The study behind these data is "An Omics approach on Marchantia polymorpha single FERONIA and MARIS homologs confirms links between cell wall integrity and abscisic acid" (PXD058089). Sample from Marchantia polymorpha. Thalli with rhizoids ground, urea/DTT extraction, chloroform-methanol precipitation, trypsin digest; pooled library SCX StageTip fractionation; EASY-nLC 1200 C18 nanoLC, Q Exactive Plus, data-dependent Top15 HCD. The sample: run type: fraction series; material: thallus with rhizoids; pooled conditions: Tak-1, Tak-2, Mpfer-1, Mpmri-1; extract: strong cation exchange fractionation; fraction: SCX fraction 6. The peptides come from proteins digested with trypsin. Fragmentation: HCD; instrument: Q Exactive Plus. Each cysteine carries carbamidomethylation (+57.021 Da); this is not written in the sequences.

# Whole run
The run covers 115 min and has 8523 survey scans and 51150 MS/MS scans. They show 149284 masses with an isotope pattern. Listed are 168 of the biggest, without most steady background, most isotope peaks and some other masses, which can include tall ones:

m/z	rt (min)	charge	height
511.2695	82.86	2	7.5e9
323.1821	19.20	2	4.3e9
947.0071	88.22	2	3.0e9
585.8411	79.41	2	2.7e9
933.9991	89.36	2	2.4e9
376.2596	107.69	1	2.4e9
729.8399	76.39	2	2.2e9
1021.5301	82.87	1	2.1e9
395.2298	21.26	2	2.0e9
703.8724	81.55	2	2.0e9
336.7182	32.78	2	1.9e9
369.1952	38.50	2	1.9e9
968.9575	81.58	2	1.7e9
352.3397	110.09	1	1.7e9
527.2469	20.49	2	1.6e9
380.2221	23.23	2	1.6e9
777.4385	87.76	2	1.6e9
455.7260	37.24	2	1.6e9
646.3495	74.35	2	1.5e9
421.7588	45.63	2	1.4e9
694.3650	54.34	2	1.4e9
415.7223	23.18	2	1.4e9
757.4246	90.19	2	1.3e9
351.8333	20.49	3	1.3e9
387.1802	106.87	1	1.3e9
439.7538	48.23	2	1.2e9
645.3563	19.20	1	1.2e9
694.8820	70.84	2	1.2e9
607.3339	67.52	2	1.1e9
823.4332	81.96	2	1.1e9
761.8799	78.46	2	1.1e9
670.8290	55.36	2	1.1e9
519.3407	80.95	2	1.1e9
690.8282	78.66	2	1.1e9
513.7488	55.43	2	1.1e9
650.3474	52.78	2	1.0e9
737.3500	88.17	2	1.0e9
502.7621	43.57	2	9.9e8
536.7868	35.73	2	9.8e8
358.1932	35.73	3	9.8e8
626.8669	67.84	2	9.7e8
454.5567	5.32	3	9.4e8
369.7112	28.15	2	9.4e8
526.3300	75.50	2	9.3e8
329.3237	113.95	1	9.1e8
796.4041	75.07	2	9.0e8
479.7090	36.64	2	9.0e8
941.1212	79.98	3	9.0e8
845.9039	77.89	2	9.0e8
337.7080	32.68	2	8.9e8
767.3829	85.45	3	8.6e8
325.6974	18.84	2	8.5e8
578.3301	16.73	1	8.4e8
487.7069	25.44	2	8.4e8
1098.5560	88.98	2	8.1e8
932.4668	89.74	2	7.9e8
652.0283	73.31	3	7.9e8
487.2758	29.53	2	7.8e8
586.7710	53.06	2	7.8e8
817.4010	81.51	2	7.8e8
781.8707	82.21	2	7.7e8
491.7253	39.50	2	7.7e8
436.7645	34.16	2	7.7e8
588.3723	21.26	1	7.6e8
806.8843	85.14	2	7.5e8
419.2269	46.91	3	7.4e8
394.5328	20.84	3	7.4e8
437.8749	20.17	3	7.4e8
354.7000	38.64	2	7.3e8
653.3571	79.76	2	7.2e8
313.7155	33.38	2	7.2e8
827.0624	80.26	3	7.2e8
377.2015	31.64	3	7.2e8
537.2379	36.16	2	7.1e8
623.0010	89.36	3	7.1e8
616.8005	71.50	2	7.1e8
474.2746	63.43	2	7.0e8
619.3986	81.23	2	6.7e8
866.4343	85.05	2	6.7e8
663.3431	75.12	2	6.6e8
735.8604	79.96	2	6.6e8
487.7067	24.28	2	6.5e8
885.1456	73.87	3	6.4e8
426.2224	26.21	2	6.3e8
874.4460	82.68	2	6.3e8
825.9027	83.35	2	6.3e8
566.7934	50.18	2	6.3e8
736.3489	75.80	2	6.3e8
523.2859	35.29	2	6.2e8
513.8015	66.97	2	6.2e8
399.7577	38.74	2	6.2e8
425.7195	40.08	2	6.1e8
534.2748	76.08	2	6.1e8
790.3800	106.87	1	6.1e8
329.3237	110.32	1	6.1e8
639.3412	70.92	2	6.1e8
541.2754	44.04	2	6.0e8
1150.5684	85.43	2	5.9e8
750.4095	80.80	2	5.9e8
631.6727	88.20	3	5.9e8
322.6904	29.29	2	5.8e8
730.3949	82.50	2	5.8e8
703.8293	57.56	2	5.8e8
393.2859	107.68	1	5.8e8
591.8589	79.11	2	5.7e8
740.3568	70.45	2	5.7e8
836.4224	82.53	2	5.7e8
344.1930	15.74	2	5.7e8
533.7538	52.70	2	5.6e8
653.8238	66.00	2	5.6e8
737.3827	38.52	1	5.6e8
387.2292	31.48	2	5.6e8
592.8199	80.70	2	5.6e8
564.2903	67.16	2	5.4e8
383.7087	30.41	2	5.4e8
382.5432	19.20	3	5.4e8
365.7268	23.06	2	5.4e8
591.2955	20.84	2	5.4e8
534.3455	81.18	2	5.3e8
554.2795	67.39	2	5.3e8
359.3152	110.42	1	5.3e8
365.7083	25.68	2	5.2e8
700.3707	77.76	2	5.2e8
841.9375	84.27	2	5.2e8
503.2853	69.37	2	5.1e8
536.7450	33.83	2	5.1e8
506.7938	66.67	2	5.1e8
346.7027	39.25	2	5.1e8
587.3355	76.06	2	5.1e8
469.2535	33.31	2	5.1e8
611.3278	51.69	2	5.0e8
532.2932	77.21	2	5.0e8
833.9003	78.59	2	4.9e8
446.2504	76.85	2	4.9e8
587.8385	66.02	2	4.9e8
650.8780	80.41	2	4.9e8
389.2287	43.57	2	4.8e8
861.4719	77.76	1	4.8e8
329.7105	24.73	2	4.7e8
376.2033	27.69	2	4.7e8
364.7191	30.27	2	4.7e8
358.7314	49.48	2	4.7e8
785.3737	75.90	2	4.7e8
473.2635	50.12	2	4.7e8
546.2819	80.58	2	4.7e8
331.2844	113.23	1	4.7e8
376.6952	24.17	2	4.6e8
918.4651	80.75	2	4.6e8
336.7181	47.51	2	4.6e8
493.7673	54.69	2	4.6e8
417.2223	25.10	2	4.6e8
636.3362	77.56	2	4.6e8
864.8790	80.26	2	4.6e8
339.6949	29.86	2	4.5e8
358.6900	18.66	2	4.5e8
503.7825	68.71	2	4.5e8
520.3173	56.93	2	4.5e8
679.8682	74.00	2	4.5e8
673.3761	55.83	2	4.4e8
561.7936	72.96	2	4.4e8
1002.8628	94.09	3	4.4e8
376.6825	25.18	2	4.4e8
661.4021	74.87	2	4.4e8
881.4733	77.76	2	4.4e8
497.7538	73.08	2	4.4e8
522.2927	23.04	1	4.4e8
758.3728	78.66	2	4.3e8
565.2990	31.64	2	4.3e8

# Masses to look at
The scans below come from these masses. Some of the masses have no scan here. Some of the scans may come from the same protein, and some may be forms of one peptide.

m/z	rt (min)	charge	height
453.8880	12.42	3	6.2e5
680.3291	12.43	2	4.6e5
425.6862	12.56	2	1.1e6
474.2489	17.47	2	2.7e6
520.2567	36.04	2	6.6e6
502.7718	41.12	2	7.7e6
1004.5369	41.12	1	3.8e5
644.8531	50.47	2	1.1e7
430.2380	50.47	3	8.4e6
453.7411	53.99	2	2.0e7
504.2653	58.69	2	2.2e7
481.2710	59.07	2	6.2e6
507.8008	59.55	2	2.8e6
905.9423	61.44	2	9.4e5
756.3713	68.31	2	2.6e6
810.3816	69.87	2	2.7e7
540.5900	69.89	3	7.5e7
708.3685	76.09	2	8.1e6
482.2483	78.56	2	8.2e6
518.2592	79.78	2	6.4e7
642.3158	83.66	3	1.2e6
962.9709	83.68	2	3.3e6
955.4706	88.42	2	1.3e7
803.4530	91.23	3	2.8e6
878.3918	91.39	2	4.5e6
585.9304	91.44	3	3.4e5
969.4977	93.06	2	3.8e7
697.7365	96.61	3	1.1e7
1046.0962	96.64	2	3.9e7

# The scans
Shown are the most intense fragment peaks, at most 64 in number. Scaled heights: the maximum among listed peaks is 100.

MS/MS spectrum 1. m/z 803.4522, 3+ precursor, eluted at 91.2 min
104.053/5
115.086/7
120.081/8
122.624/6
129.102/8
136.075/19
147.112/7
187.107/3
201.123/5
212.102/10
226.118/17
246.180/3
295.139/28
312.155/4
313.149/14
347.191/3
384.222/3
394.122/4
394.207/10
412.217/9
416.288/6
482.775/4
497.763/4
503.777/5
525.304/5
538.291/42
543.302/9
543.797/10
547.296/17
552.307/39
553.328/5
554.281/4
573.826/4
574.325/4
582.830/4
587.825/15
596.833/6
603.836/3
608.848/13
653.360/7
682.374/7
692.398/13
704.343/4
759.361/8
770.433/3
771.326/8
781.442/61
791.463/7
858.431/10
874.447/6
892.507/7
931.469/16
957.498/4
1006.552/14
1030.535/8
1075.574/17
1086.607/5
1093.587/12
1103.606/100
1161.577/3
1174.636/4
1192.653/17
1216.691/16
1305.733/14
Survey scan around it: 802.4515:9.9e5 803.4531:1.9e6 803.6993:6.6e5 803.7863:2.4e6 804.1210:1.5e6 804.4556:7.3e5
Fragment annotation: 1103.606 = y10, 781.442 = b7, 538.291 = b10-H2O^2+, 552.307 = y10^2+, 295.139 = internal PQS-H2O, 547.296 = b10^2+, 1192.653 = b11, 226.118 = internal PQ, 1075.574 = b10-H2O, 1216.691 = y11, 587.825 = b11-H2O^2+, 313.149 = internal PQS, 1305.733 = b12, 1006.552 = b9, 692.398 = y6, 608.848 = y11^2+, 1093.587 = b10, 212.102 = internal PN, 543.797 = y10-NH3^2+, 412.217 = internal VPQS, 543.302 = y10-H2O^2+, 120.081 = imm(F), 129.102 = y1-H2O, 147.112 = y1, 892.507 = y8, 791.463 = y7, 682.374 = b6, 596.833 = b11^2+, 416.288 = y4, 525.304 = internal PQSVL, 503.777 = b9^2+, 553.328 = b5, 201.123 = internal TV, 1174.636 = b11-H2O, 312.155 = internal PVD, 554.281 = internal PVDIE, 246.180 = y2, 187.107 = internal SV
Possible peptides:
* KPVDIEVPQSVLPNTVFEAVVK | confident, 99%
Source protein: Cytochrome f (petA, P06246)

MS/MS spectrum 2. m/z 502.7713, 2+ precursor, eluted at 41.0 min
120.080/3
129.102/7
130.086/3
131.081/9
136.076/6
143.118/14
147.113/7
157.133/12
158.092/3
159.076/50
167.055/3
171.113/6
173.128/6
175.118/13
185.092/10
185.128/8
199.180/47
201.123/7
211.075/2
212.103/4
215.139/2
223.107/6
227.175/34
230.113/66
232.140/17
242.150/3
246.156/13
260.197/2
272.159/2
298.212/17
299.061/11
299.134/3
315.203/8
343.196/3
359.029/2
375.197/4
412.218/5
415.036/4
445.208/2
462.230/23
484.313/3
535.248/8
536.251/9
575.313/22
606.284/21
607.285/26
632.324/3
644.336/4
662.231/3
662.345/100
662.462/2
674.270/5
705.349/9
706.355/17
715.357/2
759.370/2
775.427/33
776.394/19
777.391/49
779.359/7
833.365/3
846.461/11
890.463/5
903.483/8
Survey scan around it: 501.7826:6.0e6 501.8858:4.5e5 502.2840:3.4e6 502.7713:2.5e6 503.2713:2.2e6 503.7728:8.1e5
Fragment annotation: 662.345 = y6, 230.113 = b3, 159.076 = b2, 775.427 = y7, 462.230 = y4, 575.313 = y5, 246.156 = y2, 175.118 = y1, 157.133 = internal AI-CO, 846.461 = y8, 131.081 = a2, 315.203 = a4, 903.483 = y9, 185.128 = internal AI, 201.123 = internal IS, 173.128 = internal IS-CO, 412.218 = b5-H2O, 375.197 = y3, 644.336 = y6-H2O, 212.103 = b3-H2O, 158.092 = y1-NH3, 343.196 = b4, 242.150 = internal GAI, 445.208 = y4-NH3, 272.159 = internal AIS
Possible peptides:
* TGAISLSEAR | confident, 99%
Source protein: Uncharacterized protein (AXG93_412s1270, A0A176VMU1)
Apparently also in the isolation window: LLAVASTDGR (2+, m/z 501.78): 227.175 = b2, 232.140 = y2, 298.212 = b3, 535.248 = y5, 606.284 = y6, 705.349 = y7

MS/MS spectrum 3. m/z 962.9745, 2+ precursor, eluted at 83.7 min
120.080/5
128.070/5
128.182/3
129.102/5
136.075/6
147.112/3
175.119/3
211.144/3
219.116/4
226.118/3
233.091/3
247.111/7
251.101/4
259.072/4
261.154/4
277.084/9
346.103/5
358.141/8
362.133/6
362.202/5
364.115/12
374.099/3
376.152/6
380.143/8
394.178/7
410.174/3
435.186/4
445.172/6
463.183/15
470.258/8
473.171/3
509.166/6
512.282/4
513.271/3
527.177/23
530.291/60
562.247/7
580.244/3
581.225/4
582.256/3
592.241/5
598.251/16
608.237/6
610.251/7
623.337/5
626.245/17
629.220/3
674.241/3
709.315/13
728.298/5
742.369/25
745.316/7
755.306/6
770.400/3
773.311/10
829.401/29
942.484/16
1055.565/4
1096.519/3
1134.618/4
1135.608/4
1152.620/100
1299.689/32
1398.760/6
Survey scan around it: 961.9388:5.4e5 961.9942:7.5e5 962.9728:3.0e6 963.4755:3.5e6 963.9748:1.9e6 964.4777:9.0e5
Fragment annotation: 1152.620 = y11, 530.291 = y5, 1299.689 = y12, 829.401 = y8, 742.369 = y7, 527.177 = b4, 626.245 = b5, 942.484 = y9, 598.251 = a5, 463.183 = b4-CH4SO, 709.315 = b6-CH4SO, 364.115 = internal SEM[+15.9949], 773.311 = b6, 277.084 = internal EM[+15.9949], 380.143 = b3, 358.141 = internal EM[+15.9949]V-H2O, 394.178 = internal M[+15.9949]VF, 562.247 = b5-CH4SO, 745.316 = a6, 247.111 = internal M[+15.9949]V, 136.075 = imm(Y), 362.133 = b3-H2O, 1398.760 = y13, 608.237 = b5-H2O, 509.166 = b4-H2O, 755.306 = b6-H2O, 376.152 = internal EM[+15.9949]V, 129.102 = y1-H2O, 623.337 = internal PILSPD, 120.080 = imm(F), 346.103 = internal SEM[+15.9949]-H2O, 362.202 = y3, 1134.618 = y11-H2O, 259.072 = internal EM[+15.9949]-H2O, 1055.565 = y10, 261.154 = y2, 219.116 = internal M[+15.9949]V-CO, 251.101 = b2, 512.282 = y5-H2O, 147.112 = y1, 233.091 = b2-H2O, 211.144 = internal PI
Possible peptides:
* YSEM[+15.9949]VFPILSPDPATNK | confident, 99%
Source protein: Cytochrome f (petA, P06246)

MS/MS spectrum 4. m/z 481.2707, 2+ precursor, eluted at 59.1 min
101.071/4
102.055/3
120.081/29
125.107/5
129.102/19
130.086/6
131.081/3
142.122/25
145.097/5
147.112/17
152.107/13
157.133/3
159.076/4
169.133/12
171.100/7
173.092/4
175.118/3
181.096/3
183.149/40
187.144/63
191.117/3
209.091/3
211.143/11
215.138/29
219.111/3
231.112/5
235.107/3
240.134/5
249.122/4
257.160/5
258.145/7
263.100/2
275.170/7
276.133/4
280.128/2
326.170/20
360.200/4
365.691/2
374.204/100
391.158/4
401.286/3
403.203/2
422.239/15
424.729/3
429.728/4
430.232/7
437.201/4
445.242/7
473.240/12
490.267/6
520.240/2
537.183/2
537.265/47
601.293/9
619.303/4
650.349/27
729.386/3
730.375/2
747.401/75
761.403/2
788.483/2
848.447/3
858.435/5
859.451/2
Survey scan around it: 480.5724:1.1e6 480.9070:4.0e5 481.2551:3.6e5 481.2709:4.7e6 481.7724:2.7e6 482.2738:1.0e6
Fragment annotation: 374.204 = y6^2+, 747.401 = y6, 187.144 = a2, 537.265 = y4, 183.149 = internal PI-CO, 120.081 = imm(F), 215.138 = b2, 650.349 = y5, 326.170 = internal PID, 129.102 = y1-H2O, 147.112 = y1, 422.239 = y3, 473.240 = internal PIDF, 211.143 = internal PI, 601.293 = internal PIDFQ, 258.145 = y2-NH3, 275.170 = y2, 130.086 = y1-NH3, 257.160 = y2-H2O, 101.071 = imm(Q), 391.158 = internal DFQ, 276.133 = internal FQ, 729.386 = y6-H2O, 235.107 = internal DF-CO, 848.447 = y7, 424.729 = y7^2+, 263.100 = internal DF, 365.691 = y6-NH3^2+, 730.375 = y6-NH3, 520.240 = y4-NH3
Possible peptides:
* LTPIDFQK | confident, 99%
Source protein: Ubiquitin-activating enzyme E1 C-terminal domain-containing protein (AXG93_2036s1040, A0A176VYH8)

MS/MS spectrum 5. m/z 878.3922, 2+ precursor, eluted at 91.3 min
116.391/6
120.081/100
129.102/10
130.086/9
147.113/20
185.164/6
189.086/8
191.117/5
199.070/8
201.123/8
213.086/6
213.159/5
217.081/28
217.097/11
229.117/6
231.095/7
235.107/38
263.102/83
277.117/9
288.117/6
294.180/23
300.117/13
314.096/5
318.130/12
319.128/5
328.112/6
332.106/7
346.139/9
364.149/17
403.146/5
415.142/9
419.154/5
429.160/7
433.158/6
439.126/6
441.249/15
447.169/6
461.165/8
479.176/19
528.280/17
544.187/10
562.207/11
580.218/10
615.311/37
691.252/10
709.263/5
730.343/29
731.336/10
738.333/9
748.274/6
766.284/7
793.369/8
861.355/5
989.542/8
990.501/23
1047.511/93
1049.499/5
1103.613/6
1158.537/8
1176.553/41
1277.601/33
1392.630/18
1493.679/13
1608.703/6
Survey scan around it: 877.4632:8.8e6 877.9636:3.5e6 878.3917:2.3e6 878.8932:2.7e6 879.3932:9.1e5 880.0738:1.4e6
Fragment annotation: 120.081 = imm(F), 1047.511 = y9, 263.102 = b2, 1176.553 = y10, 235.107 = a2, 615.311 = y5, 1277.601 = y11, 730.343 = y6, 217.081 = internal DT, 294.180 = y2, 147.113 = y1, 479.176 = b4, 1392.630 = y12, 364.149 = b3, 528.280 = y4, 441.249 = y3, 1493.679 = y13, 300.117 = internal TDT-H2O, 318.130 = internal TDT, 562.207 = b5-H2O, 129.102 = y1-H2O, 580.218 = b5, 691.252 = b6-H2O, 130.086 = y1-NH3, 346.139 = b3-H2O, 738.333 = y13-H2O^2+, 189.086 = internal DT-CO, 1158.537 = y10-H2O, 199.070 = internal DT-H2O, 461.165 = b4-H2O, 231.095 = internal TE, 766.284 = b7, 332.106 = internal DTD, 1608.703 = y14, 433.158 = internal DTDT, 288.117 = internal TEG, 447.169 = internal TDTE, 748.274 = b7-H2O, 213.086 = internal TE-H2O, 314.096 = internal DTD-H2O, 861.355 = b8-H2O, 709.263 = b6, 403.146 = internal DTEG
Possible peptides:
* FDTDTEGIFDSSFFK | confident, 99%
Source protein: Ubiquitin-activating enzyme E1 C-terminal domain-containing protein (AXG93_2036s1040, A0A176VYH8)

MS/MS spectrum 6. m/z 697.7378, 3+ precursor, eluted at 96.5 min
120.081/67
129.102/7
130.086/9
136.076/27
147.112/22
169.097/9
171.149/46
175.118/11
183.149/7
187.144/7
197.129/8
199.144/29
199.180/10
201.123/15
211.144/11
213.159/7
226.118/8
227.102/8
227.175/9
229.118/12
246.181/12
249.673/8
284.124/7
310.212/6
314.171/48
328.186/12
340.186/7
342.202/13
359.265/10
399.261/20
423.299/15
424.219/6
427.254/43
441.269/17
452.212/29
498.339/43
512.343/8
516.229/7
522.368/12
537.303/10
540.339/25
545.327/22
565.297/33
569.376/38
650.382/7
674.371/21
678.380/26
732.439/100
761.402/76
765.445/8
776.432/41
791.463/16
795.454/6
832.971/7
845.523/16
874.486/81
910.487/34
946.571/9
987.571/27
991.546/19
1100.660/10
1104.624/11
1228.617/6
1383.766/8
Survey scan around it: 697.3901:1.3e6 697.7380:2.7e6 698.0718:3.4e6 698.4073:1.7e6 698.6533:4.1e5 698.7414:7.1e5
Fragment annotation: 874.486 = y8, 761.402 = y7, 314.171 = b3, 171.149 = a2, 427.254 = b4, 776.432 = y15^2+, 565.297 = internal PAGPEL, 199.144 = b2, 452.212 = internal PAGPE, 987.571 = y9, 540.339 = b5, 545.327 = y5, 147.112 = y1, 674.371 = y6, 399.261 = a4, 991.546 = b10, 441.269 = internal VDIL, 201.123 = internal IS, 342.202 = internal DIL, 229.118 = internal DI, 328.186 = internal VDI, 246.181 = y2, 211.144 = internal LP, 1104.624 = b11, 1100.660 = y10, 199.180 = internal IL-CO, 359.265 = y3, 227.175 = internal IL, 130.086 = y1-NH3, 169.097 = internal PA, 226.118 = internal PAG, 1383.766 = y13, 227.102 = internal PE, 512.343 = a5, 765.445 = b8, 183.149 = internal LP-CO, 832.971 = y16^2+, 213.159 = internal LV, 129.102 = y1-H2O, 284.124 = internal GPE, 340.186 = internal PEL
Possible peptides:
* VVDILPAGPELIISEGELVK | confident, 99%
Source protein: a variant or close relative of Cytochrome f (petA, P06246)
Apparently also in the isolation window: VPIIVTGNDFSTLYAPLIR (3+, m/z 697.06): 175.118 = y1, 197.129 = b2, 310.212 = b3, 423.299 = b4, 498.339 = y4, 522.368 = b5, 569.376 = y5, 732.439 = y6, 845.523 = y7, 946.571 = y8

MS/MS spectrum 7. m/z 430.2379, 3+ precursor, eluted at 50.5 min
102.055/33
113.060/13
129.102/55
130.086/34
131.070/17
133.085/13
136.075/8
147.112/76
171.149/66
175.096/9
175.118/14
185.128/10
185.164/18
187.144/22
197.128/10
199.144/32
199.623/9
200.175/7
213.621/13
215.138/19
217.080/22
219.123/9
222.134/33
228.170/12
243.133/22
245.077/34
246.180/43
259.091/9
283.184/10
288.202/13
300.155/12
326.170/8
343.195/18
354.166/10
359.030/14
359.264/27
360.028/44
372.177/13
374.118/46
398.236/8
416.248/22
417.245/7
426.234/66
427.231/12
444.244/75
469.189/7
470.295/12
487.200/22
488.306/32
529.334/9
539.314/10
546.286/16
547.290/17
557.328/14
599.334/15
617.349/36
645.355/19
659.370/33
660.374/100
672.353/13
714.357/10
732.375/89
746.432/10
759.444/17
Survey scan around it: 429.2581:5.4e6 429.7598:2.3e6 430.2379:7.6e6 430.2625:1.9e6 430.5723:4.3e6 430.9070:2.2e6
Fragment annotation: 732.375 = y6, 147.112 = y1, 444.244 = b4, 426.234 = b4-H2O, 129.102 = y1-H2O, 374.118 = internal DEE, 246.180 = y2, 617.349 = y5, 130.086 = y1-NH3, 102.055 = imm(E), 488.306 = y4, 359.264 = y3, 487.200 = internal LDEE, 416.248 = a4, 343.195 = b3, 599.334 = y5-H2O, 557.328 = b5, 672.353 = b6, 372.177 = internal EEL, 213.621 = b4-H2O^2+, 470.295 = y4-H2O, 228.170 = b2, 714.357 = y6-H2O, 539.314 = b5-H2O, 354.166 = internal EEL-H2O, 529.334 = a5, 326.170 = b3-NH3, 200.175 = a2
Possible peptides:
* KVDTLDEELVK | confident, 99%
Source protein: Ubiquitin-activating enzyme E1 C-terminal domain-containing protein (AXG93_2036s1040, A0A176VYH8)

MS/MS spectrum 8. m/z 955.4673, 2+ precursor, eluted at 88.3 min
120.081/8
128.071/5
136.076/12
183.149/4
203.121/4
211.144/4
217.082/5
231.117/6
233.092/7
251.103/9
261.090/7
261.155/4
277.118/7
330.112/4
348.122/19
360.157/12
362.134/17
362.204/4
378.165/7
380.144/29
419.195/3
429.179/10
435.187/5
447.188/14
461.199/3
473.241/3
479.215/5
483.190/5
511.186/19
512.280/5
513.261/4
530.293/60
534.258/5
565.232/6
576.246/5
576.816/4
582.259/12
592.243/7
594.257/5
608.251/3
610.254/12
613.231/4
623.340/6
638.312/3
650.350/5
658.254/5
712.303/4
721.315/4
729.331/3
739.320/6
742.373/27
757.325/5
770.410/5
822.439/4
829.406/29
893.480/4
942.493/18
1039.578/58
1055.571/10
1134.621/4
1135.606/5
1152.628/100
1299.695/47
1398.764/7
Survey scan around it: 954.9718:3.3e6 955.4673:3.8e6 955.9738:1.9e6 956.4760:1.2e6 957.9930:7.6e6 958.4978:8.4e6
Fragment annotation: 1152.628 = y11, 530.293 = y5, 1299.695 = y12, 380.144 = b3, 829.406 = y8, 742.373 = y7, 348.122 = internal SEM, 511.186 = b4, 942.493 = y9, 362.134 = b3-H2O, 447.188 = internal SEMV, 582.259 = a5, 136.076 = imm(Y), 360.157 = internal EMV, 610.254 = b5, 1055.571 = y10, 251.103 = b2, 120.081 = imm(F), 233.092 = b2-H2O, 1398.764 = y13, 592.243 = b5-H2O, 261.090 = internal EM, 231.117 = internal MV, 623.340 = internal PILSPD, 217.082 = internal SE, 757.325 = b6, 483.190 = a4, 1135.606 = y11-NH3, 650.350 = y12^2+, 512.280 = y5-H2O, 261.155 = y2, 1134.621 = y11-H2O, 183.149 = internal PI-CO, 330.112 = internal SEM-H2O, 362.204 = y3, 576.816 = y11^2+, 211.144 = internal PI, 203.121 = internal MV-CO, 729.331 = a6
Possible peptides:
* YSEMVFPILSPDPATNK via the M+1 peak | probable, 90%
Source protein: Cytochrome f (petA, P06246)

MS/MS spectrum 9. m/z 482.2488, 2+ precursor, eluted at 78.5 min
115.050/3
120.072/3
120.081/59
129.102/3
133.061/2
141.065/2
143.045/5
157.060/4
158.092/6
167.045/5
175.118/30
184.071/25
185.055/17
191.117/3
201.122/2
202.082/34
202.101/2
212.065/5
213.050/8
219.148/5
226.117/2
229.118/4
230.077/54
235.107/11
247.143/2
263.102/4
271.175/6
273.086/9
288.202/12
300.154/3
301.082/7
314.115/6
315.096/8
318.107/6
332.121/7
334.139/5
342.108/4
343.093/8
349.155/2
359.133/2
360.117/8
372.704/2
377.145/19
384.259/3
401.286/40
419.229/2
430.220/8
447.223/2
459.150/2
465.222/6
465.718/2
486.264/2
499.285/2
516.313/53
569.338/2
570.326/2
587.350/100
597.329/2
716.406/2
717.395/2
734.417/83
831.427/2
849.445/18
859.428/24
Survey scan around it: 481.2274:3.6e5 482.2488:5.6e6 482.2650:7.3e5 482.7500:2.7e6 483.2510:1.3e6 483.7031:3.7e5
Fragment annotation: 587.350 = y5, 734.417 = y6, 120.081 = imm(F), 230.077 = b2, 516.313 = y4, 401.286 = y3, 202.082 = a2, 175.118 = y1, 377.145 = b3, 849.445 = y7, 288.202 = y2, 235.107 = internal DF-CO, 360.117 = b3-NH3, 213.050 = b2-NH3, 271.175 = y2-NH3, 158.092 = y1-NH3, 334.139 = internal DFA, 212.065 = b2-H2O, 263.102 = internal DF, 229.118 = internal DL, 300.154 = internal ADL, 384.259 = y3-NH3, 570.326 = y5-NH3, 499.285 = y4-NH3, 569.338 = y5-H2O, 201.122 = internal DL-CO, 716.406 = y6-H2O, 717.395 = y6-NH3, 447.223 = internal FADL, 359.133 = b3-H2O, 831.427 = y7-H2O
Possible peptides:
* NDFADLLR | confident, 99%
Source protein: Uncharacterized protein (AXG93_412s1270, A0A176VMU1)

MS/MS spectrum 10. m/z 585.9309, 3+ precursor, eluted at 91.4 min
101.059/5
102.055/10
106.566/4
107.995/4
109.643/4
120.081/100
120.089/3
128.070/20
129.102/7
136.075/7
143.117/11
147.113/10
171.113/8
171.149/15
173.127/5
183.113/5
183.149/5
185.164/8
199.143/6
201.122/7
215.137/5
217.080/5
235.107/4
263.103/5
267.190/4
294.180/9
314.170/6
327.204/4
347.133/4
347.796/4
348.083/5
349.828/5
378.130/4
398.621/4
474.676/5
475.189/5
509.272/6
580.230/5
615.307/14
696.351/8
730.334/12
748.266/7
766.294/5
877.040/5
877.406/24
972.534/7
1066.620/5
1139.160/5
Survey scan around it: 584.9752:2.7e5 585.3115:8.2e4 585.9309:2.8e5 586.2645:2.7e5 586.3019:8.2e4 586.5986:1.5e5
The same neutral mass as scan 5, in a different charge state and at about the same time. Shared peaks include scan 5's b2, b5, b7, y1, y2, y5 and y6.
Fragment annotation: 120.081 = imm(F), 877.406 = y7, 615.307 = y5, 730.334 = y6, 143.117 = internal GI-CO, 102.055 = imm(E), 147.113 = y1, 294.180 = y2, 171.113 = internal GI, 748.266 = b7-H2O, 129.102 = y1-H2O, 217.080 = internal DT, 766.294 = b7, 580.230 = b5, 263.103 = b2, 235.107 = a2
Possible peptides:
* FDTDTEGIFDSSFFK | confident, 99%
Source protein: Ubiquitin-activating enzyme E1 C-terminal domain-containing protein (AXG93_2036s1040, A0A176VYH8)

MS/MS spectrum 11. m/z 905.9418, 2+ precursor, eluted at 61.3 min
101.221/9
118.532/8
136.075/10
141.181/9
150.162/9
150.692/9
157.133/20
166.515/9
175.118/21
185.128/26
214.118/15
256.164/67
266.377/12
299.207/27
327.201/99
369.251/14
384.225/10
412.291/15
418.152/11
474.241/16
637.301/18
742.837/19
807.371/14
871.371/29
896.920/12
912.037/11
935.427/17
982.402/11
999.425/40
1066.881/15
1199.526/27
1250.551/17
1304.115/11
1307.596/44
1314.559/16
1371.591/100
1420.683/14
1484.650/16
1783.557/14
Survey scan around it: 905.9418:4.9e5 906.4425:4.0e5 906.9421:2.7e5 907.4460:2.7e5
Fragment annotation: 1371.591 = y13, 327.201 = b4, 256.164 = b3, 1307.596 = y13-CH4SO, 999.425 = y9, 871.371 = y8, 299.207 = a4, 1199.526 = y11, 185.128 = b2, 175.118 = y1, 157.133 = a2, 742.837 = y14^2+, 637.301 = y6, 935.427 = y9-CH4SO, 1484.650 = y14, 474.241 = y5, 1314.559 = y12, 214.118 = internal AAA, 1420.683 = y14-CH4SO, 807.371 = y8-CH4SO, 896.920 = precursor-H2O^2+, 982.402 = y9-NH3, 136.075 = imm(Y)
Possible peptides:
* LAAAIGDTVQSM[+15.9949]YGNGAR | confident, 99%
Source protein: Uncharacterized protein (AXG93_412s1270, A0A176VMU1)

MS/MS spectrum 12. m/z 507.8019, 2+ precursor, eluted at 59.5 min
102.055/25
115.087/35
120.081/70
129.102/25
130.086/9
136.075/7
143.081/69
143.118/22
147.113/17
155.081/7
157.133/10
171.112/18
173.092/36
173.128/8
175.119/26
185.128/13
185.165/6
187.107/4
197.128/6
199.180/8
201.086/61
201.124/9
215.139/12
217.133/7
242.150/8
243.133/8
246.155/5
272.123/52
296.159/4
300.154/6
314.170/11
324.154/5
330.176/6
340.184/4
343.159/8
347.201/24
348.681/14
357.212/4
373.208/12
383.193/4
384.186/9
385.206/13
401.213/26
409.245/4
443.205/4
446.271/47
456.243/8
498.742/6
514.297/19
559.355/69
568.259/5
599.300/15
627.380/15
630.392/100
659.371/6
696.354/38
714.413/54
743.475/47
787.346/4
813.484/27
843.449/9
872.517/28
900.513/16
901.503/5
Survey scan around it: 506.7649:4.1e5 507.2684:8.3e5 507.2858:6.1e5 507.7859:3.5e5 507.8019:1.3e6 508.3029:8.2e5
Fragment annotation: 630.392 = y6, 143.081 = b2, 559.355 = y5, 201.086 = internal AE, 272.123 = b3, 446.271 = y4, 743.475 = y7, 173.092 = internal TA, 115.087 = a2, 872.517 = y8, 175.119 = y1, 102.055 = imm(E), 347.201 = y3, 385.206 = b4, 185.128 = internal LA, 215.139 = internal EL-CO, 314.170 = internal AEL, 157.133 = internal LA-CO, 201.124 = internal VT, 243.133 = internal EL, 456.243 = b5, 173.128 = internal VT-CO, 155.081 = internal TA-H2O, 330.176 = y3-NH3, 246.155 = y2, 357.212 = a4, 296.159 = internal AEL-H2O
Possible peptides:
* AAELALVTAR | confident, 99%
Source protein: Uncharacterized protein (AXG93_4368s1750, A0A176VZT6)

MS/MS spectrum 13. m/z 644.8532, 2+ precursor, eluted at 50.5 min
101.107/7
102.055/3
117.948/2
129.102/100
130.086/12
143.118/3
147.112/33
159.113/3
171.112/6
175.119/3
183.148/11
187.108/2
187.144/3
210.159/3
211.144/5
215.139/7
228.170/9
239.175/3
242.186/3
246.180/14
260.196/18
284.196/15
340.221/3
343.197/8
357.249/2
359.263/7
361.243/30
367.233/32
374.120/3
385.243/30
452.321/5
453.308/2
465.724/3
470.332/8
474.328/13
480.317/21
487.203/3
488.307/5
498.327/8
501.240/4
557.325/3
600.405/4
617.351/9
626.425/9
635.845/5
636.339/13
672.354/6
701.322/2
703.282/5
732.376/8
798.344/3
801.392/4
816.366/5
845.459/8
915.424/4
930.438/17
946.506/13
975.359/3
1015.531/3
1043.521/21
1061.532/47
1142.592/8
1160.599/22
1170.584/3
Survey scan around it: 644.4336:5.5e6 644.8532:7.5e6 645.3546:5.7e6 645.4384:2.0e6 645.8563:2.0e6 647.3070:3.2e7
The same neutral mass as scan 7, at another charge and at about the same time. The peaks in common include scan 7's b5, b6, y1, y2, y3, y4, y5 and y6.
Fragment annotation: 129.102 = y1-H2O, 1061.532 = y9, 147.112 = y1, 1160.599 = y10, 1043.521 = b9, 930.438 = b8, 246.180 = y2, 946.506 = y8, 636.339 = precursor-NH3^2+, 130.086 = y1-NH3, 228.170 = b2, 617.351 = y5, 732.376 = y6, 1142.592 = b10, 845.459 = y7, 343.197 = b3, 101.107 = a1, 215.139 = internal TL, 359.263 = y3, 672.354 = b6, 635.845 = precursor-H2O^2+, 211.144 = b2-NH3, 488.307 = y4, 801.392 = b7, 1015.531 = a9, 102.055 = imm(E), 374.120 = internal DEE, 187.144 = internal TL-CO, 465.724 = b8^2+, 557.325 = b5, 487.203 = internal LDEE, 210.159 = b2-H2O
Possible peptides:
* KVDTLDEELVK | confident, 99%
Source protein: Ubiquitin-activating enzyme E1 C-terminal domain-containing protein (AXG93_2036s1040, A0A176VYH8)

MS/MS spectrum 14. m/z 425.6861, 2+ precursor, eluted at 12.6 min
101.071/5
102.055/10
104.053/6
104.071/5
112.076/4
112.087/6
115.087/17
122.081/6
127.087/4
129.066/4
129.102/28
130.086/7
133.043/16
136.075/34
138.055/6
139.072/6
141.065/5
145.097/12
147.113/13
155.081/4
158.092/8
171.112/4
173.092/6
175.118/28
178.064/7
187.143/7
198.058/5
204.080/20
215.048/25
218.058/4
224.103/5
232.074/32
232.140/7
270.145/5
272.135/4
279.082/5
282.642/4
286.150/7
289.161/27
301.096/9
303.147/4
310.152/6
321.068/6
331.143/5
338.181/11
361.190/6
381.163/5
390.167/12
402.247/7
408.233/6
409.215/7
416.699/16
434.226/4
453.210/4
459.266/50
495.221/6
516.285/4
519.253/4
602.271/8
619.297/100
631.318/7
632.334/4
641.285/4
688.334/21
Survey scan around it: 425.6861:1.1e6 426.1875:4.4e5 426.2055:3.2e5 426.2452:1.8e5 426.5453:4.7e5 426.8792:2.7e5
Fragment annotation: 619.297 = y6, 459.266 = y5, 232.074 = b2, 175.118 = y1, 289.161 = y3, 204.080 = a2, 133.043 = imm(C(cam)), 390.167 = y7^2+, 602.271 = y6-NH3, 158.092 = y1-NH3, 402.247 = y4, 232.140 = y2, 310.152 = y6^2+, 112.087 = imm(R-NH3), 321.068 = internal CC, 331.143 = internal CGI, 272.135 = y3-NH3, 218.058 = internal CG, 171.112 = internal GI
Possible peptides:
* ACCGIGGR | confident, 99%
Source protein: Uncharacterized protein (AXG93_412s1270, A0A176VMU1)

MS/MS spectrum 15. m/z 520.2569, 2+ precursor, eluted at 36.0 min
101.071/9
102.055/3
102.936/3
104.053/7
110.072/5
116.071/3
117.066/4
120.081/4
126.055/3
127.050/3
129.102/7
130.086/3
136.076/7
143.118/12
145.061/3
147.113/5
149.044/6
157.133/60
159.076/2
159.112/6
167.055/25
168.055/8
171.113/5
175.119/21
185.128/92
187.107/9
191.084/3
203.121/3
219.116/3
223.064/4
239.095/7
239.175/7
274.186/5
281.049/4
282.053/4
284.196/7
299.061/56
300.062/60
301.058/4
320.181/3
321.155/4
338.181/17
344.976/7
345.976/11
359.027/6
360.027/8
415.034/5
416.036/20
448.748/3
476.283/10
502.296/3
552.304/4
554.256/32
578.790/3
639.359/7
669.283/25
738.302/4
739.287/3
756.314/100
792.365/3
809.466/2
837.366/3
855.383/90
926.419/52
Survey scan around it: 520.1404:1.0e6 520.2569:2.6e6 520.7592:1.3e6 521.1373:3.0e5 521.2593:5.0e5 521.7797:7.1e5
Fragment annotation: 756.314 = y6, 185.128 = b2, 855.383 = y7, 157.133 = a2, 926.419 = y8, 554.256 = y4, 669.283 = y5, 175.119 = y1, 338.181 = y2, 143.118 = internal AV-CO, 187.107 = internal VS, 136.076 = imm(Y), 284.196 = b3, 159.112 = internal VS-CO, 171.113 = internal AV, 321.155 = y2-NH3, 738.302 = y6-H2O, 837.366 = y7-H2O, 102.055 = imm(E), 739.287 = y6-NH3
Possible peptides:
* IAVSDSEYR | confident, 99%
Source protein: Ubiquitin-activating enzyme E1 C-terminal domain-containing protein (AXG93_2036s1040, A0A176VYH8)

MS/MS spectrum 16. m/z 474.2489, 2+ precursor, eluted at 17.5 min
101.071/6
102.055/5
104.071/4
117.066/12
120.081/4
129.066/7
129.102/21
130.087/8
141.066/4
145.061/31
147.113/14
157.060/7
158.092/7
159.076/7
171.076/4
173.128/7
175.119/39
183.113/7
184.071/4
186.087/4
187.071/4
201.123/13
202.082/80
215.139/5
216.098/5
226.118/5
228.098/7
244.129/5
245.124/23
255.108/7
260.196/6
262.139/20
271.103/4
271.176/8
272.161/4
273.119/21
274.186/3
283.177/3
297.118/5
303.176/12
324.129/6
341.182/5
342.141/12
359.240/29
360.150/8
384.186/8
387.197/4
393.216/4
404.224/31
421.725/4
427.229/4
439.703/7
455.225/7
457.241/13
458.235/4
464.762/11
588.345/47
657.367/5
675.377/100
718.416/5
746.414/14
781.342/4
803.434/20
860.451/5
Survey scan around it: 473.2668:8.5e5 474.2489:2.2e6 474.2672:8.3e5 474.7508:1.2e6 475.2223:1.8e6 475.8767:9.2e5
Fragment annotation: 675.377 = y7, 202.082 = b3, 588.345 = y6, 175.119 = y1, 145.061 = b2, 404.224 = y4, 245.124 = a4, 273.119 = b4, 803.434 = y9, 746.414 = y8, 201.123 = internal SI, 117.066 = a2, 303.176 = y3, 342.141 = b5-H2O, 360.150 = b5, 183.113 = internal SI-H2O, 455.225 = b6-H2O, 255.108 = b4-H2O, 159.076 = internal AS, 173.128 = internal SI-CO, 129.066 = internal GA, 158.092 = y1-NH3, 101.071 = internal GA-CO, 216.098 = internal GAS, 657.367 = y7-H2O, 860.451 = y10, 421.725 = y10-H2O^2+, 186.087 = internal GGA, 458.235 = y5-NH3, 393.216 = y9-H2O^2+, 387.197 = y4-NH3, 141.066 = internal AS-H2O, 272.161 = internal ASI, 184.071 = b3-H2O
Possible peptides:
* SGGASIATGAR | confident, 99%
Source protein: Ubiquitin-activating enzyme E1 C-terminal domain-containing protein (AXG93_2036s1040, A0A176VYH8)

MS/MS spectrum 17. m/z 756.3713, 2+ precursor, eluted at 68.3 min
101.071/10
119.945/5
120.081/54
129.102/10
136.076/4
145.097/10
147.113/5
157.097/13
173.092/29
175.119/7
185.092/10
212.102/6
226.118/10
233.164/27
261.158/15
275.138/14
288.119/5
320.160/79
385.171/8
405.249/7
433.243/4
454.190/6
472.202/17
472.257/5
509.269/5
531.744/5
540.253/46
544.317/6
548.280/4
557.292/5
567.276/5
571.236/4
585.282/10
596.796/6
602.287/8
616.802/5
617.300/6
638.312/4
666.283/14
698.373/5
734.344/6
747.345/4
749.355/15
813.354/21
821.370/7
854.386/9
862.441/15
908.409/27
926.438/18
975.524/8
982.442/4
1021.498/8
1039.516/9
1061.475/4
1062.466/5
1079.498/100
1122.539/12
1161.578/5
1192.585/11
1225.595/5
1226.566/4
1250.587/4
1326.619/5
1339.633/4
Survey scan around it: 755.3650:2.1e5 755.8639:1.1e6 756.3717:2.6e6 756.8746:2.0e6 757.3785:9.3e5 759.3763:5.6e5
Fragment annotation: 1079.498 = y9, 320.160 = b3, 120.081 = imm(F), 540.253 = y9^2+, 173.092 = b2, 261.158 = y2, 1192.585 = y10, 226.118 = internal PQ, 145.097 = a2, 129.102 = y1-H2O, 101.071 = imm(Q), 854.386 = y7, 405.249 = a4, 596.796 = y10^2+, 147.113 = y1, 531.744 = y9-NH3^2+, 509.269 = y4, 1062.466 = y9-NH3, 982.442 = y8, 433.243 = b4, 1061.475 = y9-H2O, 638.312 = y5, 571.236 = internal PQSEE
Possible peptides:
* TAFLPQSEETFNK | confident, 99%
Source protein: Uncharacterized protein (AXG93_412s1270, A0A176VMU1)
Apparently also in the isolation window: SPTGEIIFGGETM[+15.9949]R (2+, m/z 755.86): 175.119 = y1, 185.092 = b2, 472.202 = b5, 585.282 = b6, 666.283 = y6, 698.373 = b7, 813.354 = y7, 926.438 = y8, 1039.516 = y9

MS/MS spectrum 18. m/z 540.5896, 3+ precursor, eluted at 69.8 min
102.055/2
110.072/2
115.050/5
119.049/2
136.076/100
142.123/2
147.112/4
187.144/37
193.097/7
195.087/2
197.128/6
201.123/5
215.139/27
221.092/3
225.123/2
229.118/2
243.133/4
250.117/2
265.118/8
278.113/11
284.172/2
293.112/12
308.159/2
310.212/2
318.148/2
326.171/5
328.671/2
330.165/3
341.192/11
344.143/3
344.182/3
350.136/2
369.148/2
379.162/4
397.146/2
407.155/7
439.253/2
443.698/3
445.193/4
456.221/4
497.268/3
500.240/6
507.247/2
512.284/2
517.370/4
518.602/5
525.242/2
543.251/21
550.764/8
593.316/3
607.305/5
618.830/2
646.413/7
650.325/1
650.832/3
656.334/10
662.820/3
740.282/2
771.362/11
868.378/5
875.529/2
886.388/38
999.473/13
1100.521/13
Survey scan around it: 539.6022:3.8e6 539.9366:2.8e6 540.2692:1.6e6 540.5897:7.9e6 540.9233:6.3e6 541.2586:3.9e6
Fragment annotation: 136.076 = imm(Y), 886.388 = y8, 187.144 = internal IT-CO, 215.139 = internal IT, 543.251 = y5, 1100.521 = y10, 999.473 = y9, 293.112 = internal YE, 771.362 = y7, 278.113 = b3, 341.192 = y3, 656.334 = y6, 265.118 = internal YE-CO, 550.764 = y10^2+, 193.097 = internal GY-CO, 407.155 = b4, 500.240 = y9^2+, 197.128 = internal IT-H2O, 115.050 = b2, 607.305 = y11^2+, 868.378 = y8-H2O, 326.171 = internal EIT-H2O, 201.123 = internal IS, 456.221 = y4, 379.162 = a4, 243.133 = internal EI, 445.193 = internal TIDD, 147.112 = y1, 443.698 = y8^2+, 221.092 = internal GY, 330.165 = internal TID, 344.182 = internal EIT, 662.820 = y12-H2O^2+, 344.143 = internal IDD, 525.242 = y5-H2O, 110.072 = imm(H), 397.146 = internal SDGH, 229.118 = internal ID, 195.087 = internal GH, 102.055 = imm(E), 284.172 = y2, 250.117 = a3, 328.671 = y6^2+, 225.123 = internal EI-H2O, 507.247 = internal YEIT, 350.136 = internal GYE
Possible peptides:
* GGYEITIDDISDGHK | confident, 99%
Source protein: Cytochrome f (petA, P06246)

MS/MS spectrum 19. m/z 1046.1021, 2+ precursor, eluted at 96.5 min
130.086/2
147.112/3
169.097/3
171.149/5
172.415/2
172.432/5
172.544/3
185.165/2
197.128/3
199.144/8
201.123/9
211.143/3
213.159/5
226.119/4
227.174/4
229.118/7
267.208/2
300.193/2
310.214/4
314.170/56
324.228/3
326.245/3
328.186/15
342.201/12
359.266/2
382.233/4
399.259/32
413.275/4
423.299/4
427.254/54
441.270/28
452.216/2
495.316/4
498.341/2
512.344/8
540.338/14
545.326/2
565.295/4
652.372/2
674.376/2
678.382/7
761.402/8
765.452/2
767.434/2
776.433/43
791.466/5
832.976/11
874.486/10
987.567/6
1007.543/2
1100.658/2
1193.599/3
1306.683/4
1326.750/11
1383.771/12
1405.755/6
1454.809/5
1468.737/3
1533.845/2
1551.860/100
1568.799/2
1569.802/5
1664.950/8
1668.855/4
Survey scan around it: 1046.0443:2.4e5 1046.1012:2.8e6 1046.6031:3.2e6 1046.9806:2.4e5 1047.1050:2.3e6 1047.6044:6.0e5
The same neutral mass as scan 6, at another charge and at about the same time. Shared peaks include scan 6's y6, y7, y8, y9, y10, y13, y15^2+ and y16^2+.
Fragment annotation: 1551.860 = y15, 314.170 = b3, 427.254 = b4, 776.433 = y15^2+, 399.259 = a4, 441.270 = internal VDIL, 328.186 = internal VDI, 540.338 = b5, 1383.771 = y13, 342.201 = internal DIL, 1326.750 = y12, 832.976 = y16^2+, 874.486 = y8, 201.123 = internal IS, 512.344 = a5, 761.402 = y7, 199.144 = b2, 1664.950 = y16, 229.118 = internal DI, 987.567 = y9, 171.149 = a2, 1454.809 = y14, 213.159 = internal LV, 565.295 = internal PAGPEL, 227.174 = internal IL, 226.119 = internal PAG, 169.097 = internal PA, 324.228 = internal ILP, 147.112 = y1, 211.143 = internal LP, 545.326 = y5, 1533.845 = y15-H2O, 452.216 = internal PAGPE, 185.165 = internal LV-CO, 1100.658 = y10, 130.086 = y1-NH3, 767.434 = y15-H2O^2+, 765.452 = b8, 359.266 = y3, 674.376 = y6
Possible peptides:
* VVDILPAGPELIISEGELVK | confident, 99%
Source protein: a variant or close relative of Cytochrome f (petA, P06246)

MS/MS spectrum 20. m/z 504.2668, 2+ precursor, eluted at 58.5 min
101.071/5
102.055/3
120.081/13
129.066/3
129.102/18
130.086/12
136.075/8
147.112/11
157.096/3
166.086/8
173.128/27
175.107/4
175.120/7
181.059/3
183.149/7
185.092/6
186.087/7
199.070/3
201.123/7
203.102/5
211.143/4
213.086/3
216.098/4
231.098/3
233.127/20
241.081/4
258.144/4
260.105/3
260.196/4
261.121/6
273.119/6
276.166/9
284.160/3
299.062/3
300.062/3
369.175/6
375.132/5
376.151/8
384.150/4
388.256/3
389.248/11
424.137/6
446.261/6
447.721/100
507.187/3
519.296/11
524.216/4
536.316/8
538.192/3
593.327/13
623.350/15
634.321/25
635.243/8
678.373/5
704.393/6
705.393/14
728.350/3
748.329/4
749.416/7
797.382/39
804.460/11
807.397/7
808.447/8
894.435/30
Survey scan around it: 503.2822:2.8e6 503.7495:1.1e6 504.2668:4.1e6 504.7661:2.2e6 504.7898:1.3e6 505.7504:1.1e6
Fragment annotation: 447.721 = y7^2+, 797.382 = y6, 894.435 = y7, 634.321 = y5, 233.127 = internal PY-CO, 129.102 = y1-H2O, 130.086 = y1-NH3, 147.112 = y1, 519.296 = y4, 635.243 = internal PYDMQ, 136.075 = imm(Y), 376.151 = internal PYD, 183.149 = a2, 261.121 = internal PY, 375.132 = internal DMQ, 101.071 = imm(Q), 211.143 = b2, 748.329 = b6, 260.196 = y2, 260.105 = internal MQ, 388.256 = y3, 538.192 = internal YDMQ, 507.187 = internal PYDM
Possible peptides:
* IPYDMQIK | confident, 99%
Source protein: Cytochrome f (petA, P06246)

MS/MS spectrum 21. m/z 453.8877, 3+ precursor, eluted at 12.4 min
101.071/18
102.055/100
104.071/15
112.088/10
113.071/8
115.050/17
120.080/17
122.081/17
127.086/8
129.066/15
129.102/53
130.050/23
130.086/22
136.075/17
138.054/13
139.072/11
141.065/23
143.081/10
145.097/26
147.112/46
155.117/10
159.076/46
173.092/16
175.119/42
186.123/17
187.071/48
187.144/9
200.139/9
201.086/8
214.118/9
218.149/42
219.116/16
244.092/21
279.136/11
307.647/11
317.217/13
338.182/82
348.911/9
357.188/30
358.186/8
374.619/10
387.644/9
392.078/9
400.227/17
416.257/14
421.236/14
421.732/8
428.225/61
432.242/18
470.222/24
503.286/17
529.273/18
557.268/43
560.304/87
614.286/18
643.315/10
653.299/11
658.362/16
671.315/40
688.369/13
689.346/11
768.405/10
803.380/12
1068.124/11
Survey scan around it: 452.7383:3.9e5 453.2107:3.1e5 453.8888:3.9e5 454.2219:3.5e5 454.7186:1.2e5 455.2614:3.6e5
Fragment annotation: 102.055 = imm(E), 560.304 = y6, 428.225 = b4, 129.102 = y1-H2O, 147.112 = y1, 557.268 = b5, 218.149 = y2, 671.315 = b7, 357.188 = b3, 130.086 = y1-NH3, 244.092 = internal EGG, 432.242 = y4, 614.286 = b6, 529.273 = a5, 400.227 = a4, 503.286 = y5, 317.217 = y3, 803.380 = y9, 307.647 = b6^2+, 279.136 = b5^2+, 689.346 = y7, 653.299 = b7-H2O, 112.088 = imm(R-NH3), 643.315 = a7, 200.139 = y2-H2O
Possible peptides:
* RAEAEGGEGADVAK | confident, 99%
Source protein: Uncharacterized protein (AXG93_4368s1750, A0A176VZT6)

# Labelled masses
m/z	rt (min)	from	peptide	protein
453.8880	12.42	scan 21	RAEAEGGEGADVAK	Uncharacterized protein (A0A176VZT6)
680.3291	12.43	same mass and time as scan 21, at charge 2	RAEAEGGEGADVAK	Uncharacterized protein (A0A176VZT6)
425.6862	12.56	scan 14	ACCGIGGR	Uncharacterized protein (A0A176VMU1)
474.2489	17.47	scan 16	SGGASIATGAR	Ubiquitin-activating enzyme E1 C-terminal domain-containing protein (A0A176VYH8)
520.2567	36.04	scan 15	IAVSDSEYR	Ubiquitin-activating enzyme E1 C-terminal domain-containing protein (A0A176VYH8)
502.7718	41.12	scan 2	TGAISLSEAR	Uncharacterized protein (A0A176VMU1)
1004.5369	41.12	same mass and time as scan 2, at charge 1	TGAISLSEAR	Uncharacterized protein (A0A176VMU1)
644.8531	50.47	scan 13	KVDTLDEELVK	Ubiquitin-activating enzyme E1 C-terminal domain-containing protein (A0A176VYH8)
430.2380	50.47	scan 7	KVDTLDEELVK	Ubiquitin-activating enzyme E1 C-terminal domain-containing protein (A0A176VYH8)
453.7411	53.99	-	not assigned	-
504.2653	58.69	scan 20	IPYDMQIK	petA
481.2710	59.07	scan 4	LTPIDFQK	Ubiquitin-activating enzyme E1 C-terminal domain-containing protein (A0A176VYH8)
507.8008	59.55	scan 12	AAELALVTAR	Uncharacterized protein (A0A176VZT6)
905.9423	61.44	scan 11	LAAAIGDTVQSM[+15.9949]YGNGAR	Uncharacterized protein (A0A176VMU1)
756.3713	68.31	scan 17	TAFLPQSEETFNK	Uncharacterized protein (A0A176VMU1)
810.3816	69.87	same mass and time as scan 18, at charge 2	GGYEITIDDISDGHK	petA
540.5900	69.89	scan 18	GGYEITIDDISDGHK	petA
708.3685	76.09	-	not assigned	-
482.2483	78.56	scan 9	NDFADLLR	Uncharacterized protein (A0A176VMU1)
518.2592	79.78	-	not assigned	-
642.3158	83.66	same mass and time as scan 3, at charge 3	YSEM[+15.9949]VFPILSPDPATNK	petA
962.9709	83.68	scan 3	YSEM[+15.9949]VFPILSPDPATNK	petA
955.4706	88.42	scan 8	YSEMVFPILSPDPATNK via the M+1 peak	petA
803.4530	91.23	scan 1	KPVDIEVPQSVLPNTVFEAVVK	petA
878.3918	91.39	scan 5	FDTDTEGIFDSSFFK	Ubiquitin-activating enzyme E1 C-terminal domain-containing protein (A0A176VYH8)
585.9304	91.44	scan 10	FDTDTEGIFDSSFFK	Ubiquitin-activating enzyme E1 C-terminal domain-containing protein (A0A176VYH8)
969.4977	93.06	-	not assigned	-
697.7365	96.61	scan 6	VVDILPAGPELIISEGELVK	a variant or close relative of petA
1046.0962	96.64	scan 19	VVDILPAGPELIISEGELVK	a variant or close relative of petA

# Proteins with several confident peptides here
- Scans 1, 3, 6, 8, 18, 19 and 20: 5 peptides of Cytochrome f (petA, P06246) or of its close relatives.
- Scans 2, 9, 11, 14 and 17: 5 peptides of Uncharacterized protein (AXG93_412s1270, A0A176VMU1). These scans cover residues 196-208, 219-236, 243-260 and 353-360 of its 450 residues.
- Scans 4, 5, 7, 10, 13, 15 and 16: 5 peptides of Ubiquitin-activating enzyme E1 C-terminal domain-containing protein (AXG93_2036s1040, A0A176VYH8). These scans cover residues 314-324, 413-423, 589-603, 845-853 and 892-899 of its 1105 residues.
- Scans 12 and 21: 2 peptides of Uncharacterized protein (AXG93_4368s1750, A0A176VZT6). These scans cover residues 50-63 and 159-168 of its 357 residues.